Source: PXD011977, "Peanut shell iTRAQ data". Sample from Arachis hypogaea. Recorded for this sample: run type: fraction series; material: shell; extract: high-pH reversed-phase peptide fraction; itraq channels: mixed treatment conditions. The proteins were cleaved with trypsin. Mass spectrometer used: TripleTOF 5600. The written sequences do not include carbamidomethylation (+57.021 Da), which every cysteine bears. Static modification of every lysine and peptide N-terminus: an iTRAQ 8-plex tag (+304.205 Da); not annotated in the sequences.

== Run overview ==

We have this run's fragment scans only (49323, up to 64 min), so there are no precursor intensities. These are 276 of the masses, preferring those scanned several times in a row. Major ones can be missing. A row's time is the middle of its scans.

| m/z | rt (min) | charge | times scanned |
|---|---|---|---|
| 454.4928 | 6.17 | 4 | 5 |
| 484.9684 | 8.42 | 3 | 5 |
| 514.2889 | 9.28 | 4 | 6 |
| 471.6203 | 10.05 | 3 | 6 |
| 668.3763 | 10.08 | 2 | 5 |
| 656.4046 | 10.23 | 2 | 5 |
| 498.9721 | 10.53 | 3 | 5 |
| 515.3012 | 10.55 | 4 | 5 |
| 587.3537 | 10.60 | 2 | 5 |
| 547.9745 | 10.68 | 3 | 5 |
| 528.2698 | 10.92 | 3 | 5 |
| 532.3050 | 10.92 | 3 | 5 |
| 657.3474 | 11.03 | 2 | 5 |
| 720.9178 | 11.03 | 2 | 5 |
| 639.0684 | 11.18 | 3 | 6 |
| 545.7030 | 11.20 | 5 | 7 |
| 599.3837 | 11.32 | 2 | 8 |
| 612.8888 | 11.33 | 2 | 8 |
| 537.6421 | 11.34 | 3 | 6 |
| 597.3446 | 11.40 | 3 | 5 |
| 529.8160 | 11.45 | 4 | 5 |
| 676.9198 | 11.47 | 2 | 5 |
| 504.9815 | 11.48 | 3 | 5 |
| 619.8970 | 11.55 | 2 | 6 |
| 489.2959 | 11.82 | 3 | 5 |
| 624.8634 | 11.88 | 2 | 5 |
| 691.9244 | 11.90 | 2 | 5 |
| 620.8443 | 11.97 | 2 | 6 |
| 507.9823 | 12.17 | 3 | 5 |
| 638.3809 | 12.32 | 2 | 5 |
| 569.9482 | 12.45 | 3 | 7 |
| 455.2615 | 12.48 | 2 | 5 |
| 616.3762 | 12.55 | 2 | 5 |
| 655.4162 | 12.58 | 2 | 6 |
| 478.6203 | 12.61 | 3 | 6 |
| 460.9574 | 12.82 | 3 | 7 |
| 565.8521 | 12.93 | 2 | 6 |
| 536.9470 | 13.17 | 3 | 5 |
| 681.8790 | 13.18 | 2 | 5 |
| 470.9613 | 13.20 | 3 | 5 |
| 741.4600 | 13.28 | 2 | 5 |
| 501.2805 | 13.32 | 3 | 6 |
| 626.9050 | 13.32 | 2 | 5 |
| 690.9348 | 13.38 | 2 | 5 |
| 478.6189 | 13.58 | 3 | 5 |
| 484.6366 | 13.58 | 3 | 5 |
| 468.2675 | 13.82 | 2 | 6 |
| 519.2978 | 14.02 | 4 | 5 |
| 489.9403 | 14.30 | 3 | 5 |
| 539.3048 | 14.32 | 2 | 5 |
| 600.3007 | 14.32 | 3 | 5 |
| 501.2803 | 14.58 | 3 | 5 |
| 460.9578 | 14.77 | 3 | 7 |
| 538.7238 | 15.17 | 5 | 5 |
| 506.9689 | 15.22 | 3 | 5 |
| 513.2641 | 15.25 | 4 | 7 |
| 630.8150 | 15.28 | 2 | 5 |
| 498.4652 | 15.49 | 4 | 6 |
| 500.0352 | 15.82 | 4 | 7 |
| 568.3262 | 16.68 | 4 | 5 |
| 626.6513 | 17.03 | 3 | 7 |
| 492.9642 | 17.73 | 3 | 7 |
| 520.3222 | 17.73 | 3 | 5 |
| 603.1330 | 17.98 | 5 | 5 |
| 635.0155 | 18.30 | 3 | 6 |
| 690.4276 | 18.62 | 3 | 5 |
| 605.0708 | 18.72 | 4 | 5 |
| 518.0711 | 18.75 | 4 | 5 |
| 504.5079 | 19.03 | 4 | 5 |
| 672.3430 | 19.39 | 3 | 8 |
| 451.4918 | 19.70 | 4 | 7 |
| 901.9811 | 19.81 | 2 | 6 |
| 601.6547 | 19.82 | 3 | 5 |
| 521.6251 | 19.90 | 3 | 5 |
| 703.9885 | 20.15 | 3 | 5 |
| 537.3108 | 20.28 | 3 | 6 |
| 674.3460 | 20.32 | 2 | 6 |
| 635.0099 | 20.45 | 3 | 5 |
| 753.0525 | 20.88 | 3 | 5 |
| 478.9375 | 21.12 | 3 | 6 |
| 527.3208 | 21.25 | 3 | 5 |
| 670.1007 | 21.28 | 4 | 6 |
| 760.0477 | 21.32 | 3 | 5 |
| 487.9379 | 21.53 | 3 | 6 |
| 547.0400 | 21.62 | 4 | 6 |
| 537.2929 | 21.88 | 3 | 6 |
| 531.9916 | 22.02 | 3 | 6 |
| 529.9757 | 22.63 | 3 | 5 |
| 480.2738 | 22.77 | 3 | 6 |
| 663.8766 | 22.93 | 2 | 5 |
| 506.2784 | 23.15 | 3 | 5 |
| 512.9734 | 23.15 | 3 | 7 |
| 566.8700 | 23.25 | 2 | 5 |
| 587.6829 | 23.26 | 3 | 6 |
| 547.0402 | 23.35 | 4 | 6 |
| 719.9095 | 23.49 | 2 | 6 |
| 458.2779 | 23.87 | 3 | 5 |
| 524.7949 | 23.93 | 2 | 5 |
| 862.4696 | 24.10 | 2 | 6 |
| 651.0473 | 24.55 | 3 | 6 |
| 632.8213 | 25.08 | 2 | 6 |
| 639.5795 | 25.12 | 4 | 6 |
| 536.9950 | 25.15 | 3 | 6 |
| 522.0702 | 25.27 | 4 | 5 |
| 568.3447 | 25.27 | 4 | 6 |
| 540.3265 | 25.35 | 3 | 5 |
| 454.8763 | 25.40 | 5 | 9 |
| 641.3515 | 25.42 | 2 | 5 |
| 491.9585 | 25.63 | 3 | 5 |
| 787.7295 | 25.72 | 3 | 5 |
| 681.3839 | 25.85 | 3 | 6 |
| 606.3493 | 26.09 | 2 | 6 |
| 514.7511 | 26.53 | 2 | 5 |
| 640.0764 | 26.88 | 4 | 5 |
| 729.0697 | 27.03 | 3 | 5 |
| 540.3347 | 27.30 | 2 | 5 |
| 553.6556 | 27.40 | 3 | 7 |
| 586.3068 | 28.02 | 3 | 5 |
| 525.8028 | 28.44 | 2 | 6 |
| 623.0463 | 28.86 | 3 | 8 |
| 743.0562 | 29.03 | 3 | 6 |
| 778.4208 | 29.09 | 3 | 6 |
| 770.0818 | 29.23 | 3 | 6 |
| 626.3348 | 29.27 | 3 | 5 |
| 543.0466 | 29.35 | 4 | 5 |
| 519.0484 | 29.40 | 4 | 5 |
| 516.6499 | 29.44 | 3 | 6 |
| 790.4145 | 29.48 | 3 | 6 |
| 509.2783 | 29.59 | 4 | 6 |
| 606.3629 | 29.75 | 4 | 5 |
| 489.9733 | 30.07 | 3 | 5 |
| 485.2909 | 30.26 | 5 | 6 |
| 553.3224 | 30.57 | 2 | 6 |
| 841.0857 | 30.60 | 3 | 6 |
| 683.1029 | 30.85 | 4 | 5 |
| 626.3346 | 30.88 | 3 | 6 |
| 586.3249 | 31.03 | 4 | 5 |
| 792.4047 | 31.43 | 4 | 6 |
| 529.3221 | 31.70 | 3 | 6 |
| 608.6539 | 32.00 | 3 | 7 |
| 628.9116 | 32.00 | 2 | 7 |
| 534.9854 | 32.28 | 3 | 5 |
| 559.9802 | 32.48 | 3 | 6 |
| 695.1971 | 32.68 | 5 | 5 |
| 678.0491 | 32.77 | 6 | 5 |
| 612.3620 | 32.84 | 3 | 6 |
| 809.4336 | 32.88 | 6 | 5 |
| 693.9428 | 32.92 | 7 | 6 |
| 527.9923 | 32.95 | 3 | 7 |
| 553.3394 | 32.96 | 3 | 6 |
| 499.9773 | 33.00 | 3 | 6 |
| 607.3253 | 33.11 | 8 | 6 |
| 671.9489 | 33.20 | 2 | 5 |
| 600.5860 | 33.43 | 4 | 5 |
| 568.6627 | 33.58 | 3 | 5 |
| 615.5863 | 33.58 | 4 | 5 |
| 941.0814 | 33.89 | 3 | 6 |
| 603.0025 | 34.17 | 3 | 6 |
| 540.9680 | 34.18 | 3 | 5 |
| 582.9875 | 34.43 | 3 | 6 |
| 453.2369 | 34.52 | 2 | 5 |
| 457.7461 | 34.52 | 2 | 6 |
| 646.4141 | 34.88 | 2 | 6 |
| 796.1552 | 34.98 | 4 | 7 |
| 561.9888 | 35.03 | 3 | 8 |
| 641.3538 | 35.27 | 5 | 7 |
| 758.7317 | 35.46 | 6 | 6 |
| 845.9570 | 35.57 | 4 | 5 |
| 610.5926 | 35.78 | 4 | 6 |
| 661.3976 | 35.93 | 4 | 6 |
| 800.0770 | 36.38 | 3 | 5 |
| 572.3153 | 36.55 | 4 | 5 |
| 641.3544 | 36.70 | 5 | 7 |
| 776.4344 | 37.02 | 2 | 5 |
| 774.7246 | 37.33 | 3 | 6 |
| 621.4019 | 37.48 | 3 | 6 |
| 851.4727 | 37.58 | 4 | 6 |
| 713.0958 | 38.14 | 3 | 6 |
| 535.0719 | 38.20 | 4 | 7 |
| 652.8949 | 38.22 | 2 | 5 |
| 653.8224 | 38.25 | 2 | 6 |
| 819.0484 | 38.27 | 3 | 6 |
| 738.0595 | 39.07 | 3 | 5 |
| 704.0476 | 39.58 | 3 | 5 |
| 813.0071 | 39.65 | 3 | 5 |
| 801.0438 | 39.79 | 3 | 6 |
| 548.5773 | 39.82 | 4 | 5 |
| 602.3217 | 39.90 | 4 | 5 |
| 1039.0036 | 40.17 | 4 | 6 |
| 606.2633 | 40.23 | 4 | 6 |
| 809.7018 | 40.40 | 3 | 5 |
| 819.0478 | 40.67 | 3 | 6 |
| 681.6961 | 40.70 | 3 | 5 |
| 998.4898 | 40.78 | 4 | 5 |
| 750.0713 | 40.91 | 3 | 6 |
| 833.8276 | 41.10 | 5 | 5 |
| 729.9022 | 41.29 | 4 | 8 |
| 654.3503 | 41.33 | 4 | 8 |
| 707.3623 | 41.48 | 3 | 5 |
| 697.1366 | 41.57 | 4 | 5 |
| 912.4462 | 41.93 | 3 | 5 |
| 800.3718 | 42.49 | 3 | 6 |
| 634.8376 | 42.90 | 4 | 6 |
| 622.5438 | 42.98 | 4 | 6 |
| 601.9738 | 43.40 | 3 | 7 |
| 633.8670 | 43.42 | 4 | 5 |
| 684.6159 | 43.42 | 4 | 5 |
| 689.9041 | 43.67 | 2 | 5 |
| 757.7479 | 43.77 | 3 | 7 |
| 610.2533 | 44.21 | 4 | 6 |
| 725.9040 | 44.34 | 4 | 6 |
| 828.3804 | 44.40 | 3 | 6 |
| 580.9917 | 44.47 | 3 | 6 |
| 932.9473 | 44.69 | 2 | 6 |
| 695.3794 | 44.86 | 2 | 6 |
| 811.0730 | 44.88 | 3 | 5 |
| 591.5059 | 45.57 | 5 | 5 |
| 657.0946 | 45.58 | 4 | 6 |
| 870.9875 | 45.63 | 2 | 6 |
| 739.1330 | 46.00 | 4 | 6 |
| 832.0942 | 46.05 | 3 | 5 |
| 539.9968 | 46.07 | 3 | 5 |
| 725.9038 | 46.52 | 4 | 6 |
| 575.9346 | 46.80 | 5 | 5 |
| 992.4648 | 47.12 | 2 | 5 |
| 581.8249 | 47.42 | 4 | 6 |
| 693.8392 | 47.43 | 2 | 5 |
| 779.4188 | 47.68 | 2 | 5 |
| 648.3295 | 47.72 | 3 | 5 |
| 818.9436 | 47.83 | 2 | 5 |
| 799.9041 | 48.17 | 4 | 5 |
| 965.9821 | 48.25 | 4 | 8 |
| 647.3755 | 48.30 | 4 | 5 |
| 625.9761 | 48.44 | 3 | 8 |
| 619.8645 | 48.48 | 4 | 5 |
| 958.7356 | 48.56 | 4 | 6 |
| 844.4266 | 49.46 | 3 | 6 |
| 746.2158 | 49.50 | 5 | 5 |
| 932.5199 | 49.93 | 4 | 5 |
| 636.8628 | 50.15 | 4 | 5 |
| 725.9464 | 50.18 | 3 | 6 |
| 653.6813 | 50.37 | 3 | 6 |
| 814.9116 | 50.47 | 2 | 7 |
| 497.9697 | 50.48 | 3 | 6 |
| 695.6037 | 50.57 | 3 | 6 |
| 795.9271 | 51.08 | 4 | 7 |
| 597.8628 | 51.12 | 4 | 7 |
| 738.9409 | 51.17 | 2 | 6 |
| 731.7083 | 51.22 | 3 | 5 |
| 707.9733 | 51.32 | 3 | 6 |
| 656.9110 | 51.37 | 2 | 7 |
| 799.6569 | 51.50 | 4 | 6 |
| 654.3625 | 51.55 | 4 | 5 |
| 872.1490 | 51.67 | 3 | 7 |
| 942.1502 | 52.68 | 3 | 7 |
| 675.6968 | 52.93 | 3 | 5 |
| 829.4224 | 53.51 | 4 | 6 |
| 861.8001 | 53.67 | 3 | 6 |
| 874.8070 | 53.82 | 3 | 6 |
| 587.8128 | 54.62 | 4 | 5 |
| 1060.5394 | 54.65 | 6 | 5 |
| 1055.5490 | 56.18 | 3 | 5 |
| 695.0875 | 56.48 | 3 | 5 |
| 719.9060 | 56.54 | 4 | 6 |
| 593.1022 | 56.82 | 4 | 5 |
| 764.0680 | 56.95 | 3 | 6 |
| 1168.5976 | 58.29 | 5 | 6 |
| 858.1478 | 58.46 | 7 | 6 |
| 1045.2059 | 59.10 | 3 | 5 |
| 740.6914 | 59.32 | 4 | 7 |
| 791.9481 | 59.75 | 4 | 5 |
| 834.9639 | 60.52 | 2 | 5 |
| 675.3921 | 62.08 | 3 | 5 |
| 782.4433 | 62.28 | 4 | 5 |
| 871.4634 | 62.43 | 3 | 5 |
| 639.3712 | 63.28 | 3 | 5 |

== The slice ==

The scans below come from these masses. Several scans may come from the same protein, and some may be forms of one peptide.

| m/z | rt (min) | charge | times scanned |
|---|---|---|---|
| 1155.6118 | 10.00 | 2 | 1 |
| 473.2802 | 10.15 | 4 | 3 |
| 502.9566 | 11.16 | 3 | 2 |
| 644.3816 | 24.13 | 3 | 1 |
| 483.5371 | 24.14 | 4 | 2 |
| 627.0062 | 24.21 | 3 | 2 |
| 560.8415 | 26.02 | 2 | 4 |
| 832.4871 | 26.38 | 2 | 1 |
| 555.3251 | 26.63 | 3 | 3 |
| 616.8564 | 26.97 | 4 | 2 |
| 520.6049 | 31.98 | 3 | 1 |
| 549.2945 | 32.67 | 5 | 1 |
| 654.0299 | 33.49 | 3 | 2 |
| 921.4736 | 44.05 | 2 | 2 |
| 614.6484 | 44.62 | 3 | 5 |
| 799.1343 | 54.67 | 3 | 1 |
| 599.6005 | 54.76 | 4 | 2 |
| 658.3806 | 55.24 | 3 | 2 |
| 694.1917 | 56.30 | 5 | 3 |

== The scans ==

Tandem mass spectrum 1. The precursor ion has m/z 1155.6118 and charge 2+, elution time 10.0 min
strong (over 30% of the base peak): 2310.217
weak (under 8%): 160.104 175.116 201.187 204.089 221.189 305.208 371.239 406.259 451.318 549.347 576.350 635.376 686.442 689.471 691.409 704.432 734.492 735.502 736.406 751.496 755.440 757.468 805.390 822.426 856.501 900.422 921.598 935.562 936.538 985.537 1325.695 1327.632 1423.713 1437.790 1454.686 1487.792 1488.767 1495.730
Top hit: TQTTSSASSAVETPSTVPVR (prob. 0.90)
Fragment ions: 175.116 -> y1; 371.239 -> y3; 406.259 -> b1; 635.376 -> b3; 736.406 -> b4; 755.440 -> y7; 856.501 -> y8; 985.537 -> y9; 1325.695 -> b11; 1487.792 -> y15; 2310.217 -> precursor

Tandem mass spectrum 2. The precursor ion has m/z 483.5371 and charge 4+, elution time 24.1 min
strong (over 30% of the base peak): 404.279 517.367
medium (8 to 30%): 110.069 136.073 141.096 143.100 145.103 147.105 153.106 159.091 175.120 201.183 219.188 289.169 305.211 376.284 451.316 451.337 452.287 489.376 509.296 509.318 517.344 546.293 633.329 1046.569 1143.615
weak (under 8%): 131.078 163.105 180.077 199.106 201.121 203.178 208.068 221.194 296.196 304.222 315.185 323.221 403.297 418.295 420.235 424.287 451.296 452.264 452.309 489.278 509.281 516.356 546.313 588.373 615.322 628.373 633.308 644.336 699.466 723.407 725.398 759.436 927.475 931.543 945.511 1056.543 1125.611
Top hit: VLISAPTWGNHK (prob. 0.99)
Fragment ions: 110.069 -> H immonium; 159.091 -> W immonium; 305.211 -> cleaved tag; 376.284 -> a1; 404.279 -> b1; 451.316 -> y1; 517.367 -> b2; 588.373 -> y2; 699.466 -> b4-H2O; 759.436 -> y4; 945.511 -> y5; 1046.569 -> y6; 1125.611 -> y7-H2O; 1143.615 -> y7

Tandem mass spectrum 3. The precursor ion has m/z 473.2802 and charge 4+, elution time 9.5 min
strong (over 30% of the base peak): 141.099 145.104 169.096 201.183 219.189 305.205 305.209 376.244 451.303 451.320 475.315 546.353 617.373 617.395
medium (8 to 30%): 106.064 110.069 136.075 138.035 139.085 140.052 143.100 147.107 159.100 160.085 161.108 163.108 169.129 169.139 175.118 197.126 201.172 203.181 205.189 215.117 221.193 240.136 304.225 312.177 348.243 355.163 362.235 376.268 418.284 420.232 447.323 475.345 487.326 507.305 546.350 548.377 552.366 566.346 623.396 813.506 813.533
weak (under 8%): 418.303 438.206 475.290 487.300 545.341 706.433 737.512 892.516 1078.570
Top hit: unidentified

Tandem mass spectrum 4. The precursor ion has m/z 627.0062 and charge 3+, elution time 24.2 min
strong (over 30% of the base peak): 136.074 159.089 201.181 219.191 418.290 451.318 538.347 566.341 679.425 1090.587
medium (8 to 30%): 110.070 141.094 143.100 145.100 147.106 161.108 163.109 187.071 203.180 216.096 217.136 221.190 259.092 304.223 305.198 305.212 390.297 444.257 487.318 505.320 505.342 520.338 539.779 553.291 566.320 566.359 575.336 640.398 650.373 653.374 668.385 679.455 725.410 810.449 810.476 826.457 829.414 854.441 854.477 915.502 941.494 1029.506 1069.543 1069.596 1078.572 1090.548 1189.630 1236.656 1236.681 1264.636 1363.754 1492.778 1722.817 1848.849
Top hit: LSYGESQMLDK (prob. 0.99)
Fragment ions: 136.074 -> Y immonium; 305.212 -> cleaved tag; 390.297 -> a1; 418.290 -> b1; 451.318 -> y1; 487.318 -> b2-H2O; 505.320 -> b2; 566.341 -> y2; 640.398 -> a3; 650.373 -> b3-H2O; 668.385 -> b3; 679.425 -> y3; 725.410 -> b4; 810.476 -> y4; 826.457 -> a5; 854.441 -> b5; 941.494 -> b6; 1069.543 -> b7

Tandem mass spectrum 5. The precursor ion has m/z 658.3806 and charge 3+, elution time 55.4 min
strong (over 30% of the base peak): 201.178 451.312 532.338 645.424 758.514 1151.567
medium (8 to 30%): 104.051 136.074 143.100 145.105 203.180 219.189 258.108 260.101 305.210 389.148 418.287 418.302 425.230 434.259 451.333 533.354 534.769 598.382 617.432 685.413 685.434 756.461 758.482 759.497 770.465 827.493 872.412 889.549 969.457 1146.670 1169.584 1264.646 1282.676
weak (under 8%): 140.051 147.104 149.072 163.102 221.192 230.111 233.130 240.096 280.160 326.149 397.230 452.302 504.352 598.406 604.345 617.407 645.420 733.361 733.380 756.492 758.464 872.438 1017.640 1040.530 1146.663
Top hit: LNIIMQEAASFK (prob. 0.99)
Fragment ions: 104.051 -> M immonium; 240.096 -> QE-H2O internal; 258.108 -> QE internal; 389.148 -> MQE internal; 418.302 -> b1; 451.312 -> y1; 504.352 -> a2; 532.338 -> b2; 598.382 -> y2; 617.432 -> a3; 645.424 -> b3; 685.413 -> y3; 756.461 -> y4; 758.514 -> b4; 827.493 -> y5; 889.549 -> b5; 1146.663 -> b7

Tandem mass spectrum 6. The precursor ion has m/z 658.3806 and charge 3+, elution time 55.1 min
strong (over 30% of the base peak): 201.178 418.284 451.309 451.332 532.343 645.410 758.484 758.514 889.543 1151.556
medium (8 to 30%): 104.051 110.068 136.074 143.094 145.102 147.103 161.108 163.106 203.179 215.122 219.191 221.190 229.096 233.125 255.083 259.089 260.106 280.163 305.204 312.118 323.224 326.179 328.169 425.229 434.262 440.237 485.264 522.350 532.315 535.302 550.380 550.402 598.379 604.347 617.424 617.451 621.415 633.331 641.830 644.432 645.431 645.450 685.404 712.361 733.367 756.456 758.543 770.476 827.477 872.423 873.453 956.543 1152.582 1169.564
Same precursor as scan 5 and at about the same time. Shared peaks include that scan's b2, b3, b4, b5, y2, y4 and y5.
Top hit: LNIIMQEAASFK (prob. 0.99)
Fragment ions: 104.051 -> M immonium; 532.343 -> b2; 598.379 -> y2; 617.424 -> a3; 645.431 -> b3; 756.456 -> y4; 758.514 -> b4; 827.477 -> y5; 889.543 -> b5; 956.543 -> y6

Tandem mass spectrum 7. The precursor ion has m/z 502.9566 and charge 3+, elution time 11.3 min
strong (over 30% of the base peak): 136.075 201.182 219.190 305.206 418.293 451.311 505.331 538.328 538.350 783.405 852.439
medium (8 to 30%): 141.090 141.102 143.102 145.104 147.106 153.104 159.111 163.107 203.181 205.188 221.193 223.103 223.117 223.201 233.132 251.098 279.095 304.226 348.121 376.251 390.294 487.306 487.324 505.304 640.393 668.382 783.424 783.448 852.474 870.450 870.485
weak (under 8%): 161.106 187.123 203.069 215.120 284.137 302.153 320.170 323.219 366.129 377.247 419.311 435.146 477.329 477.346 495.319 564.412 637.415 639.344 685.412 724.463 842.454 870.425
Top hit: ISYN(deam)SVSK (prob. 0.99)
Fragment ions: 136.075 -> Y immonium; 279.095 -> YN(deam) internal; 348.121 -> SYN(deam)-H2O internal; 366.129 -> SYN(deam) internal; 390.294 -> a1; 418.293 -> b1; 451.311 -> y1; 477.329 -> a2; 487.324 -> b2-H2O; 505.331 -> b2; 538.350 -> y2; 637.415 -> y3; 640.393 -> a3; 668.382 -> b3; 724.463 -> y4; 783.424 -> b4; 842.454 -> a5; 852.439 -> b5-H2O; 870.450 -> b5

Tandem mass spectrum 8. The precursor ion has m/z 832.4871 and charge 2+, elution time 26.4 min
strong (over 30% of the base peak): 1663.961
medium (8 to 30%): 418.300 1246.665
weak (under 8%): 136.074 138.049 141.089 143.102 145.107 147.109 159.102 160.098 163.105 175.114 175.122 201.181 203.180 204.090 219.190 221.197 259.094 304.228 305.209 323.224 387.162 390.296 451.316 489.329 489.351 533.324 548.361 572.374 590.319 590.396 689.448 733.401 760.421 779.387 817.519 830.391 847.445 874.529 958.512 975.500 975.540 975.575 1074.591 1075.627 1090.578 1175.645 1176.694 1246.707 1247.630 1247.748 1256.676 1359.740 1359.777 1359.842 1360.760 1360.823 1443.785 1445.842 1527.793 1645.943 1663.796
Top hit: IATVQGLSGTGSLR (prob. 0.99)
Fragment ions: 175.122 -> y1; 390.296 -> a1; 418.300 -> b1; 489.329 -> b2; 572.374 -> b3-H2O; 590.319 -> y6; 689.448 -> b4; 817.519 -> b5; 874.529 -> b6; 958.512 -> y10-NH3; 975.540 -> y10; 1074.591 -> y11; 1175.645 -> y12; 1246.665 -> y13; 1359.740 -> b12-NH3; 1663.961 -> precursor

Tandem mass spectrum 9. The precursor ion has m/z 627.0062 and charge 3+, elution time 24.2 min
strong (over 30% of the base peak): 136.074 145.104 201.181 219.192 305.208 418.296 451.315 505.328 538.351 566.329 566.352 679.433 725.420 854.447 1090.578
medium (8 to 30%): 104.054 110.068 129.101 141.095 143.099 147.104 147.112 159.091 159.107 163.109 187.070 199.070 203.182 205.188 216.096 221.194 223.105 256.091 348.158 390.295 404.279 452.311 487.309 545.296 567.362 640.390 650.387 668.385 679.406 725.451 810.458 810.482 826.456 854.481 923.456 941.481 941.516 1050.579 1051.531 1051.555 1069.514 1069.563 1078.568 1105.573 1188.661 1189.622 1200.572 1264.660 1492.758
The same precursor as scan 4 and at about the same time. The peaks in common include that scan's b4, b5, b6, b7, y1, y2, y3 and y4.
Top hit: LSYGESQMLDK (prob. 0.99)
Fragment ions: 104.054 -> M immonium; 136.074 -> Y immonium; 187.070 -> GE internal; 216.096 -> SQ internal; 390.295 -> a1; 418.296 -> b1; 451.315 -> y1; 487.309 -> b2-H2O; 505.328 -> b2; 566.352 -> y2; 640.390 -> a3; 650.387 -> b3-H2O; 668.385 -> b3; 679.433 -> y3; 725.420 -> b4; 810.458 -> y4; 826.456 -> a5; 854.447 -> b5; 941.481 -> b6; 1051.531 -> b7-H2O; 1069.563 -> b7; 1200.572 -> b8

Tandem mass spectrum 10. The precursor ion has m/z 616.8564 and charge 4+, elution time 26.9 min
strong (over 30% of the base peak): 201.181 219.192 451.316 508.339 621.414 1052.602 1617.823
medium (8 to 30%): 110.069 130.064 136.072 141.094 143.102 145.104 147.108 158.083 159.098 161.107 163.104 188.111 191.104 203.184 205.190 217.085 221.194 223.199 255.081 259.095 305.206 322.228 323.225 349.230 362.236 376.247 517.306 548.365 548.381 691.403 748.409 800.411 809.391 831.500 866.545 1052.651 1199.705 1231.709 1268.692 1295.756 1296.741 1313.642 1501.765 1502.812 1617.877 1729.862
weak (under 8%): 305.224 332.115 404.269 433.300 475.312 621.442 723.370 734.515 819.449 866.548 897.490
Top hit: KEADFSTDDIILGK (prob. 0.99)
Fragment ions: 451.316 -> y1; 508.339 -> y2; 621.414 -> y3; 734.515 -> y4; 800.411 -> b9-H2O²⁺; 866.548 -> b2; 1052.602 -> b4; 1199.705 -> b5; 1268.692 -> b6-H2O; 1502.812 -> b8; 1617.823 -> b9

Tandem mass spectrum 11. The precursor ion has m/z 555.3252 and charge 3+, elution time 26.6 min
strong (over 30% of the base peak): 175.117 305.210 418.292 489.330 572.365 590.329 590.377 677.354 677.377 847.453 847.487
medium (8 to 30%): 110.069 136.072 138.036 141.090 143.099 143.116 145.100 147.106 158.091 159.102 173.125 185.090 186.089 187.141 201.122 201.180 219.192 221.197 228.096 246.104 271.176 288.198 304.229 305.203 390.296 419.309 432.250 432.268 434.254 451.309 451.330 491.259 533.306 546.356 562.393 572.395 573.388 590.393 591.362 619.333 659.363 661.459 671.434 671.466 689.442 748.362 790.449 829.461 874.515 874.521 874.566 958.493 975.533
The same neutral mass as scan 8, at another charge and at about the same time. Shared peaks include that scan's b1, b2, b4, b6, y1, y6 and y10.
Top hit: IATVQGLSGTGSLR (prob. 0.99)
Fragment ions: 158.091 -> y1-NH3; 173.125 -> TV-CO internal; 175.117 -> y1; 201.122 -> TV internal; 228.096 -> SGT-H2O internal; 246.104 -> SGT internal; 271.176 -> y2-NH3; 288.198 -> y2; 305.210 -> cleaved tag; 390.296 -> a1; 418.292 -> b1; 432.250 -> y4; 489.330 -> b2; 533.306 -> y5; 562.393 -> a3; 572.365 -> b3-H2O; 590.329 -> y6; 590.377 -> b3; 671.434 -> b4-H2O; 677.354 -> y7; 689.442 -> b4; 790.449 -> y8; 829.461 -> y9-H2O; 847.453 -> y9; 874.521 -> b6; 958.493 -> y10-NH3; 975.533 -> y10

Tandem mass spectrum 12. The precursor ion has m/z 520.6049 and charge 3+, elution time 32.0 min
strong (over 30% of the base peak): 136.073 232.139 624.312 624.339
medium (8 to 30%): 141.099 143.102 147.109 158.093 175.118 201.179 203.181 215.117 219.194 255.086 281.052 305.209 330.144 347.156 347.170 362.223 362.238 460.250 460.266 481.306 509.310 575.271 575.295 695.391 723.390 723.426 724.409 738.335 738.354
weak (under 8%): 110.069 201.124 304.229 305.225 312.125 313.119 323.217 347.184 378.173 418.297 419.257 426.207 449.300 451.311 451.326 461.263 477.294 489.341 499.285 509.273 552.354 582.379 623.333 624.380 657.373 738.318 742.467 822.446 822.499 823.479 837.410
Top hit: GFDVVYDIN(deam)GR (prob. 0.99)
Fragment ions: 136.073 -> Y immonium; 158.093 -> y1-NH3; 175.118 -> y1; 215.117 -> y2-NH3; 232.139 -> y2; 305.209 -> cleaved tag; 330.144 -> y3-NH3; 347.170 -> y3; 362.238 -> b1; 460.250 -> y4; 481.306 -> a2; 509.310 -> b2; 575.271 -> y5; 624.339 -> b3; 723.390 -> b4; 738.335 -> y6; 837.410 -> y7

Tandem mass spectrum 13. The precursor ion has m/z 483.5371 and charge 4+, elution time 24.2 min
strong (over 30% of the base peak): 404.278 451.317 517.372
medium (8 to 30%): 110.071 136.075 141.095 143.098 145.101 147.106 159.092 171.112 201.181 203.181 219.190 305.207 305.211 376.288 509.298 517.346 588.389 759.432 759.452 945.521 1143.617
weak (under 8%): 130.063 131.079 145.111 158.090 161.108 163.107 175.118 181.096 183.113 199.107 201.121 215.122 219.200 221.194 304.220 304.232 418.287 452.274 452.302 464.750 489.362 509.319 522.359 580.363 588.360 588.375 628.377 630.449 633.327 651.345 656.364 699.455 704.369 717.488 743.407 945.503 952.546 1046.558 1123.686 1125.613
Same precursor as scan 2 and at about the same time. The peaks in common include that scan's b1, b2, y1, y2, y4, y5, y6 and y7.
Top hit: VLISAPTWGNHK (prob. 0.99)
Fragment ions: 110.071 -> H immonium; 159.092 -> W immonium; 171.112 -> PT-CO internal; 181.096 -> PT-H2O internal; 183.113 -> IS-H2O internal; 199.107 -> PT internal; 201.121 -> IS internal; 305.211 -> cleaved tag; 376.288 -> a1; 404.278 -> b1; 451.317 -> y1; 464.750 -> y5-NH3²⁺; 489.362 -> a2; 517.372 -> b2; 588.375 -> y2; 630.449 -> b3; 651.345 -> y9²⁺; 717.488 -> b4; 759.432 -> y4; 945.521 -> y5; 1046.558 -> y6; 1125.613 -> y7-H2O; 1143.617 -> y7

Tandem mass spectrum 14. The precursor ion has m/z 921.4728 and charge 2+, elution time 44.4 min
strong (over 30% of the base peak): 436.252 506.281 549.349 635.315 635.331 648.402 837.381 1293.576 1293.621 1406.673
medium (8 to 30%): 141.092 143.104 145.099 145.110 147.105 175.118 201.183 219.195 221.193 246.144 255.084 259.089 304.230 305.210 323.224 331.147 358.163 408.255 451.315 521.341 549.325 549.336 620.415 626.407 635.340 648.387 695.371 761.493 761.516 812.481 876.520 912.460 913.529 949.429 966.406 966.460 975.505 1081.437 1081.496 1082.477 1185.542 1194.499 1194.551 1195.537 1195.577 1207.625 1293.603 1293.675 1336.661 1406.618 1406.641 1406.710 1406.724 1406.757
Top hit: MLVLDESDEMLSR (prob. 0.99)
Fragment ions: 175.118 -> y1; 305.210 -> cleaved tag; 358.163 -> LDE internal; 408.255 -> a1; 436.252 -> b1; 506.281 -> y4; 521.341 -> a2; 549.336 -> b2; 620.415 -> a3; 635.315 -> y5; 648.402 -> b3; 761.493 -> b4; 837.381 -> y7; 876.520 -> b5; 912.460 -> precursor-H2O²⁺; 966.406 -> y8; 1081.437 -> y9; 1194.551 -> y10; 1207.625 -> b8; 1293.603 -> y11; 1336.661 -> b9; 1406.673 -> y12

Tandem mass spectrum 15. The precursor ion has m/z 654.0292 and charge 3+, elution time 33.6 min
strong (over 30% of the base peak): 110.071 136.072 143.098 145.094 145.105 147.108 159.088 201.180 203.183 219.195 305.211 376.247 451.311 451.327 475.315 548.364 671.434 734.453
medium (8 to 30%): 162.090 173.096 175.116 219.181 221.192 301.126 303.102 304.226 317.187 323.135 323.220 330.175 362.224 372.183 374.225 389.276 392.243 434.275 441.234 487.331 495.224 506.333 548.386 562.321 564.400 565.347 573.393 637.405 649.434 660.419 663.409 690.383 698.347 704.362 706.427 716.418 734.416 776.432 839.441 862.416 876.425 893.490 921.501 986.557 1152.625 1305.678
Top hit: AVPVLANDTAEELASR (prob. 0.55)
Fragment ions: 175.116 -> y1; 305.211 -> cleaved tag; 376.247 -> b1; 475.315 -> b2; 671.434 -> b4; 704.362 -> y6; 876.425 -> y8

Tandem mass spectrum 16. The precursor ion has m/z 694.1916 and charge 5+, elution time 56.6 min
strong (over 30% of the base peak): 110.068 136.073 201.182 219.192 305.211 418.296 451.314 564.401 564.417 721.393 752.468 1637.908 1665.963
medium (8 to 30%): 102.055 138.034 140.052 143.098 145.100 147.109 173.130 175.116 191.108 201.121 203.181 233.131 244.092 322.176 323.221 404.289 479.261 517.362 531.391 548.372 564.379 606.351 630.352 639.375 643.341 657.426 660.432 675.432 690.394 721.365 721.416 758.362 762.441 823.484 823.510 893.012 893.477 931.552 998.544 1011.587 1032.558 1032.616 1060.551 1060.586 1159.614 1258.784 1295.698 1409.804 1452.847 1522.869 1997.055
Top hit: ILESGVEILHGVNLTVNEGEVHAIMGK (prob. 0.90)
Fragment ions: 102.055 -> E immonium; 110.068 -> H immonium; 418.296 -> b1; 451.314 -> y1; 531.391 -> b2; 639.375 -> y3; 660.432 -> b3; 752.468 -> y4; 823.510 -> y5; 931.552 -> b15-H2O²⁺; 1258.784 -> b9; 1452.847 -> b11; 1665.963 -> b13; 1997.055 -> y16-H2O

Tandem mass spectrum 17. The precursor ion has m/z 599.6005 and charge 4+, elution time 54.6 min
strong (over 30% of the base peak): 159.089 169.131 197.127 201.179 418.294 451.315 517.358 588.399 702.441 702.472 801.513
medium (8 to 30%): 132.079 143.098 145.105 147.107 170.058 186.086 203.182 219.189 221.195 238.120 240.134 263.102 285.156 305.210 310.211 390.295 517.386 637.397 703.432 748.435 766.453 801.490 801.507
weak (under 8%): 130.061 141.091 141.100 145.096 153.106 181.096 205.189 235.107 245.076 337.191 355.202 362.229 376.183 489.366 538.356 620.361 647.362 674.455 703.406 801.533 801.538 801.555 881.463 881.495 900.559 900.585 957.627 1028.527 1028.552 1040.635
Top hit: IVANVVGTPVLFDEWK (prob. 0.99)
Fragment ions: 159.089 -> W immonium; 169.131 -> PV-CO internal; 186.086 -> AN internal; 197.127 -> PV internal; 235.107 -> FD-CO internal; 245.076 -> DE internal; 263.102 -> FD internal; 285.156 -> VAN internal; 305.210 -> cleaved tag; 310.211 -> PVL internal; 376.183 -> LFD internal; 390.295 -> a1; 418.294 -> b1; 451.315 -> y1; 489.366 -> a2; 517.358 -> b2; 588.399 -> b3; 620.361 -> y2-NH3; 637.397 -> y2; 702.441 -> b4; 748.435 -> y3-H2O; 801.513 -> b5; 881.463 -> y4; 900.585 -> b6; 1028.527 -> y5; 1040.635 -> b8-H2O

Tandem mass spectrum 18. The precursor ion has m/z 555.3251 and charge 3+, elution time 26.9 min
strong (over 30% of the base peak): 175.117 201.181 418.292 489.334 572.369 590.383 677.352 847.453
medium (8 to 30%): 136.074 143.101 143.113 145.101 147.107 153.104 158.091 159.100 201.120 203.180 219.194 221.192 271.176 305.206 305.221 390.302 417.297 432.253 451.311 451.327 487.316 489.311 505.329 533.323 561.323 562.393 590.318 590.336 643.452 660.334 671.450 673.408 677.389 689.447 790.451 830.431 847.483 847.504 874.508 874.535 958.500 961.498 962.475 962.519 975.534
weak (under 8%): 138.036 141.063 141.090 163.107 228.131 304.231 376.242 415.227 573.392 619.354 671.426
The same precursor as scan 11 and at about the same time. The peaks in common include that scan's b6, y1, y4, y6, y7, y8, y9 and y10.
Top hit: IATVQGLSGTGSLR (prob. 0.99)
Fragment ions: 158.091 -> y1-NH3; 175.117 -> y1; 201.120 -> TV internal; 228.131 -> VQ internal; 271.176 -> y2-NH3; 390.302 -> a1; 415.227 -> y4-NH3; 418.292 -> b1; 432.253 -> y4; 489.334 -> b2; 562.393 -> a3; 572.369 -> b3-H2O; 590.318 -> y6; 590.383 -> b3; 660.334 -> y7-NH3; 671.450 -> b4-H2O; 677.352 -> y7; 689.447 -> b4; 790.451 -> y8; 830.431 -> y9-NH3; 847.453 -> y9; 874.535 -> b6; 958.500 -> y10-NH3; 975.534 -> y10

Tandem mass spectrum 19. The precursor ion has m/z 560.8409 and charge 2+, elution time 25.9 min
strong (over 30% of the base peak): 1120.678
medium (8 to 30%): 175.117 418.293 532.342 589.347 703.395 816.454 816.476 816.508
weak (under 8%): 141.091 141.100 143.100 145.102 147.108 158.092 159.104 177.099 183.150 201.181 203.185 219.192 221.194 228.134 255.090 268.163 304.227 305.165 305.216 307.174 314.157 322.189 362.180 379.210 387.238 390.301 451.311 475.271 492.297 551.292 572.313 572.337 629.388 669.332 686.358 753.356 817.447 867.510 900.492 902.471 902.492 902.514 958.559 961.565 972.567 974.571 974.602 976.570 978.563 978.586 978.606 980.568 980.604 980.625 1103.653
Top hit: INPLGFR (prob. 0.99)
Fragment ions: 158.092 -> y1-NH3; 175.117 -> y1; 305.165 -> y2-NH3; 305.216 -> cleaved tag; 322.189 -> y2; 362.180 -> y3-NH3; 379.210 -> y3; 390.301 -> a1; 418.293 -> b1; 475.271 -> y4-NH3; 492.297 -> y4; 532.342 -> b2; 572.313 -> y5-NH3; 589.347 -> y5; 629.388 -> b3; 686.358 -> y6-NH3; 703.395 -> y6; 1120.678 -> precursor

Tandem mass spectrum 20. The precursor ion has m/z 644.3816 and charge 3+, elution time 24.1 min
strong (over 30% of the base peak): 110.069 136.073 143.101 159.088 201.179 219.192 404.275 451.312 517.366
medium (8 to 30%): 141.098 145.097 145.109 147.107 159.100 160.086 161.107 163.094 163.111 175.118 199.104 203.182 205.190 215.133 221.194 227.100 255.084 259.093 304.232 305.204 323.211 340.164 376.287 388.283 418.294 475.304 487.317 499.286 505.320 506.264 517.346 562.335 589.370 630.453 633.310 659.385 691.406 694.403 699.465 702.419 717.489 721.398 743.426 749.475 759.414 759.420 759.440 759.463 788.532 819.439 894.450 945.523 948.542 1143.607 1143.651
The same neutral mass as scan 2, at another charge and at about the same time. The peaks in common include scan 2's b1, b2, y1, y4, y5 and y7.
Top hit: VLISAPTWGNHK (prob. 0.99)
Fragment ions: 110.069 -> H immonium; 376.287 -> a1; 404.275 -> b1; 451.312 -> y1; 517.366 -> b2; 630.453 -> b3; 699.465 -> b4-H2O; 702.419 -> y3; 717.489 -> b4; 759.440 -> y4; 788.532 -> b5; 945.523 -> y5; 1143.607 -> y7

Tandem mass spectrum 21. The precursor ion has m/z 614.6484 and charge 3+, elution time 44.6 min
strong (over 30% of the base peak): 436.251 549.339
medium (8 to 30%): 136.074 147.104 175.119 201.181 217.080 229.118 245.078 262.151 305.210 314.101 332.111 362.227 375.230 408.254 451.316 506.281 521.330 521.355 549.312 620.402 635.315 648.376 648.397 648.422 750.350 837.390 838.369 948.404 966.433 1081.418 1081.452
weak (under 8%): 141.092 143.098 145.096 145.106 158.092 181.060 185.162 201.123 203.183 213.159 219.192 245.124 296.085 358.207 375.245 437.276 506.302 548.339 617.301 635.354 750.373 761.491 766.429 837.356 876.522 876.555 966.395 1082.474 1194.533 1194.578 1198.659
Same neutral mass as scan 14, at another charge and at about the same time. Shared peaks include scan 14's b4, b5, y1, y4, y5, y7, y9 and y10.
Top hit: MLVLDESDEMLSR (prob. 0.99)
Fragment ions: 158.092 -> y1-NH3; 175.119 -> y1; 201.123 -> LS internal; 213.159 -> LV internal; 229.118 -> LD internal; 245.078 -> DE internal; 245.124 -> y2-NH3; 262.151 -> y2; 314.101 -> DES-H2O internal; 332.111 -> DES internal; 358.207 -> y3-NH3; 375.230 -> y3; 408.254 -> a1; 436.251 -> b1; 506.281 -> y4; 549.339 -> b2; 617.301 -> y5-H2O; 620.402 -> a3; 635.315 -> y5; 648.397 -> b3; 750.350 -> y6; 761.491 -> b4; 837.390 -> y7; 876.522 -> b5; 948.404 -> y8-H2O; 966.433 -> y8; 1081.452 -> y9; 1194.533 -> y10

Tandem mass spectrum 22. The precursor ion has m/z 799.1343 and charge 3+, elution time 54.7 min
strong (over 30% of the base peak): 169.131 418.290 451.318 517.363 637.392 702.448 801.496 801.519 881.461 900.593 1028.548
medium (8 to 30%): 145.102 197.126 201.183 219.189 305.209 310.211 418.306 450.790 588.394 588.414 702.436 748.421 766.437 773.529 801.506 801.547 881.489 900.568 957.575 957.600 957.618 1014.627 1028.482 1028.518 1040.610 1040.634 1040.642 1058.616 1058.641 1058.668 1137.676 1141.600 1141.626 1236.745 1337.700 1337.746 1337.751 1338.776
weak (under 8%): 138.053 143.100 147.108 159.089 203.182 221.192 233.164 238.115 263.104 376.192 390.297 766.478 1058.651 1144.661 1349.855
Same neutral mass as scan 17, in a different charge state and at about the same time. Recurring here: that scan's b3, b4, b5, b6, y1, y2, y4 and y5.
Top hit: IVANVVGTPVLFDEWK (prob. 0.99)
Fragment ions: 159.089 -> W immonium; 263.104 -> FD internal; 310.211 -> PVL internal; 390.297 -> a1; 418.290 -> b1; 451.318 -> y1; 517.363 -> b2; 588.394 -> b3; 637.392 -> y2; 702.448 -> b4; 748.421 -> y10²⁺; 766.437 -> y3; 801.519 -> b5; 881.461 -> y4; 900.593 -> b6; 957.600 -> b7; 1028.548 -> y5; 1040.642 -> b8-H2O; 1058.651 -> b8; 1137.676 -> b9-H2O; 1141.626 -> y6; 1236.745 -> b10-H2O; 1337.746 -> y8; 1349.855 -> b11-H2O

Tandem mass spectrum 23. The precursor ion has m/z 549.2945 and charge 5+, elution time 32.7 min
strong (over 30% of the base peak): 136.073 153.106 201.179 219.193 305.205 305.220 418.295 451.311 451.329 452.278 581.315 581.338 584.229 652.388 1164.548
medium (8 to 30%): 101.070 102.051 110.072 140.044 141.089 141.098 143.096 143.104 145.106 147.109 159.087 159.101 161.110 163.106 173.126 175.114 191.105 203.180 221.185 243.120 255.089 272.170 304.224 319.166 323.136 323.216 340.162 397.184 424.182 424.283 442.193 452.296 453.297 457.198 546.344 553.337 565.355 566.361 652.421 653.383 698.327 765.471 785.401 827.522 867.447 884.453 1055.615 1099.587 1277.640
Top hit: FEPNQEDLILQGDSSISNK (prob. 0.90)
Fragment ions: 101.070 -> Q immonium; 424.283 -> a1; 451.311 -> y1; 452.278 -> b1; 553.337 -> a2; 565.355 -> y2; 581.315 -> b2; 584.229 -> PNQED internal; 652.388 -> y3; 765.471 -> y4; 1164.548 -> b7; 1277.640 -> b8

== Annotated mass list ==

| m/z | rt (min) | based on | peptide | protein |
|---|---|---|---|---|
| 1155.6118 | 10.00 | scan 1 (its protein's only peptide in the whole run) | TQTTSSASSAVETPSTVPVR | Protein kinase domain-containing protein (A0A445BJA7) (rests on one peptide) |
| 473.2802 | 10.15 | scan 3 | unlabelled | - |
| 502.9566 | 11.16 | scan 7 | ISYN(deam)SVSK | Legume lectin domain-containing protein (A0A445CGD5) |
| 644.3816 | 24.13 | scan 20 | VLISAPTWGNHK | Aspartate aminotransferase (A0A444YV53) |
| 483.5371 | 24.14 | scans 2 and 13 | VLISAPTWGNHK | Aspartate aminotransferase (A0A444YV53) |
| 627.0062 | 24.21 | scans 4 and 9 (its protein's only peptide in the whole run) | LSYGESQMLDK | V-type proton ATPase subunit (A0A444ZQB2) (rests on one peptide) |
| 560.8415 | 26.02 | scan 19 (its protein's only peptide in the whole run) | INPLGFR | Small ribosomal subunit protein uS3c (A0A445A5H6) (rests on one peptide) |
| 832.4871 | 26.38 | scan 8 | IATVQGLSGTGSLR | Aspartate aminotransferase (A0A444YV53) |
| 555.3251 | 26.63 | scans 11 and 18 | IATVQGLSGTGSLR | Aspartate aminotransferase (A0A444YV53) |
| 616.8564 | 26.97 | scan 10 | KEADFSTDDIILGK | NAD-dependent epimerase/dehydratase domain-containing protein (A0A445EHL4) |
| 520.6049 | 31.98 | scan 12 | GFDVVYDIN(deam)GR | NAD-dependent epimerase/dehydratase domain-containing protein (A0A445EHL4) |
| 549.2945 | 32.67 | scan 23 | FEPNQEDLILQGDSSISNK | Legume lectin domain-containing protein (A0A445CGD5) |
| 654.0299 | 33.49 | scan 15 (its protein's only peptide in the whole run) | AVPVLANDTAEELASR (uncertain) | Phosphoribosylglycinamide formyltransferase, chloroplastic (A0A445CS42), if the peptide is right (rests on one peptide) |
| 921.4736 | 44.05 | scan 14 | MLVLDESDEMLSR | RNA helicase (A0A445DMJ3) |
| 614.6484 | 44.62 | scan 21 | MLVLDESDEMLSR | RNA helicase (A0A445DMJ3) |
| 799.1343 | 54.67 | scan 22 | IVANVVGTPVLFDEWK | Aspartate aminotransferase (A0A444YV53) |
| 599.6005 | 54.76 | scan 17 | IVANVVGTPVLFDEWK | Aspartate aminotransferase (A0A444YV53) |
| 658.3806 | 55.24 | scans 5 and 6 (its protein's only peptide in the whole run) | LNIIMQEAASFK | Signal recognition particle subunit SRP72 (A0A445DLY7) (rests on one peptide) |
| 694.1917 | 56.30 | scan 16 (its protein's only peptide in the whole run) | ILESGVEILHGVNLTVNEGEVHAIMGK | ABC transporter domain-containing protein (A0A444ZZT3) (rests on one peptide) |

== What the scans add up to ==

- Scans 2, 8, 11, 13, 17, 18, 20 and 22: 3 peptides of Aspartate aminotransferase (Ahy_B06g085641, A0A444YV53). These scans cover residues 157-170, 185-196 and 356-371 of its 464 residues.
- Scans 7 and 23: 2 peptides of Legume lectin domain-containing protein (Ahy_A07g036498, A0A445CGD5). These scans cover residues 11-29 and 170-177 of its 278 residues.
- Scans 10 and 12: 2 peptides of NAD-dependent epimerase/dehydratase domain-containing protein (Ahy_A02g009633, A0A445EHL4). These scans cover residues 136-146 and 366-379 of its 384 residues.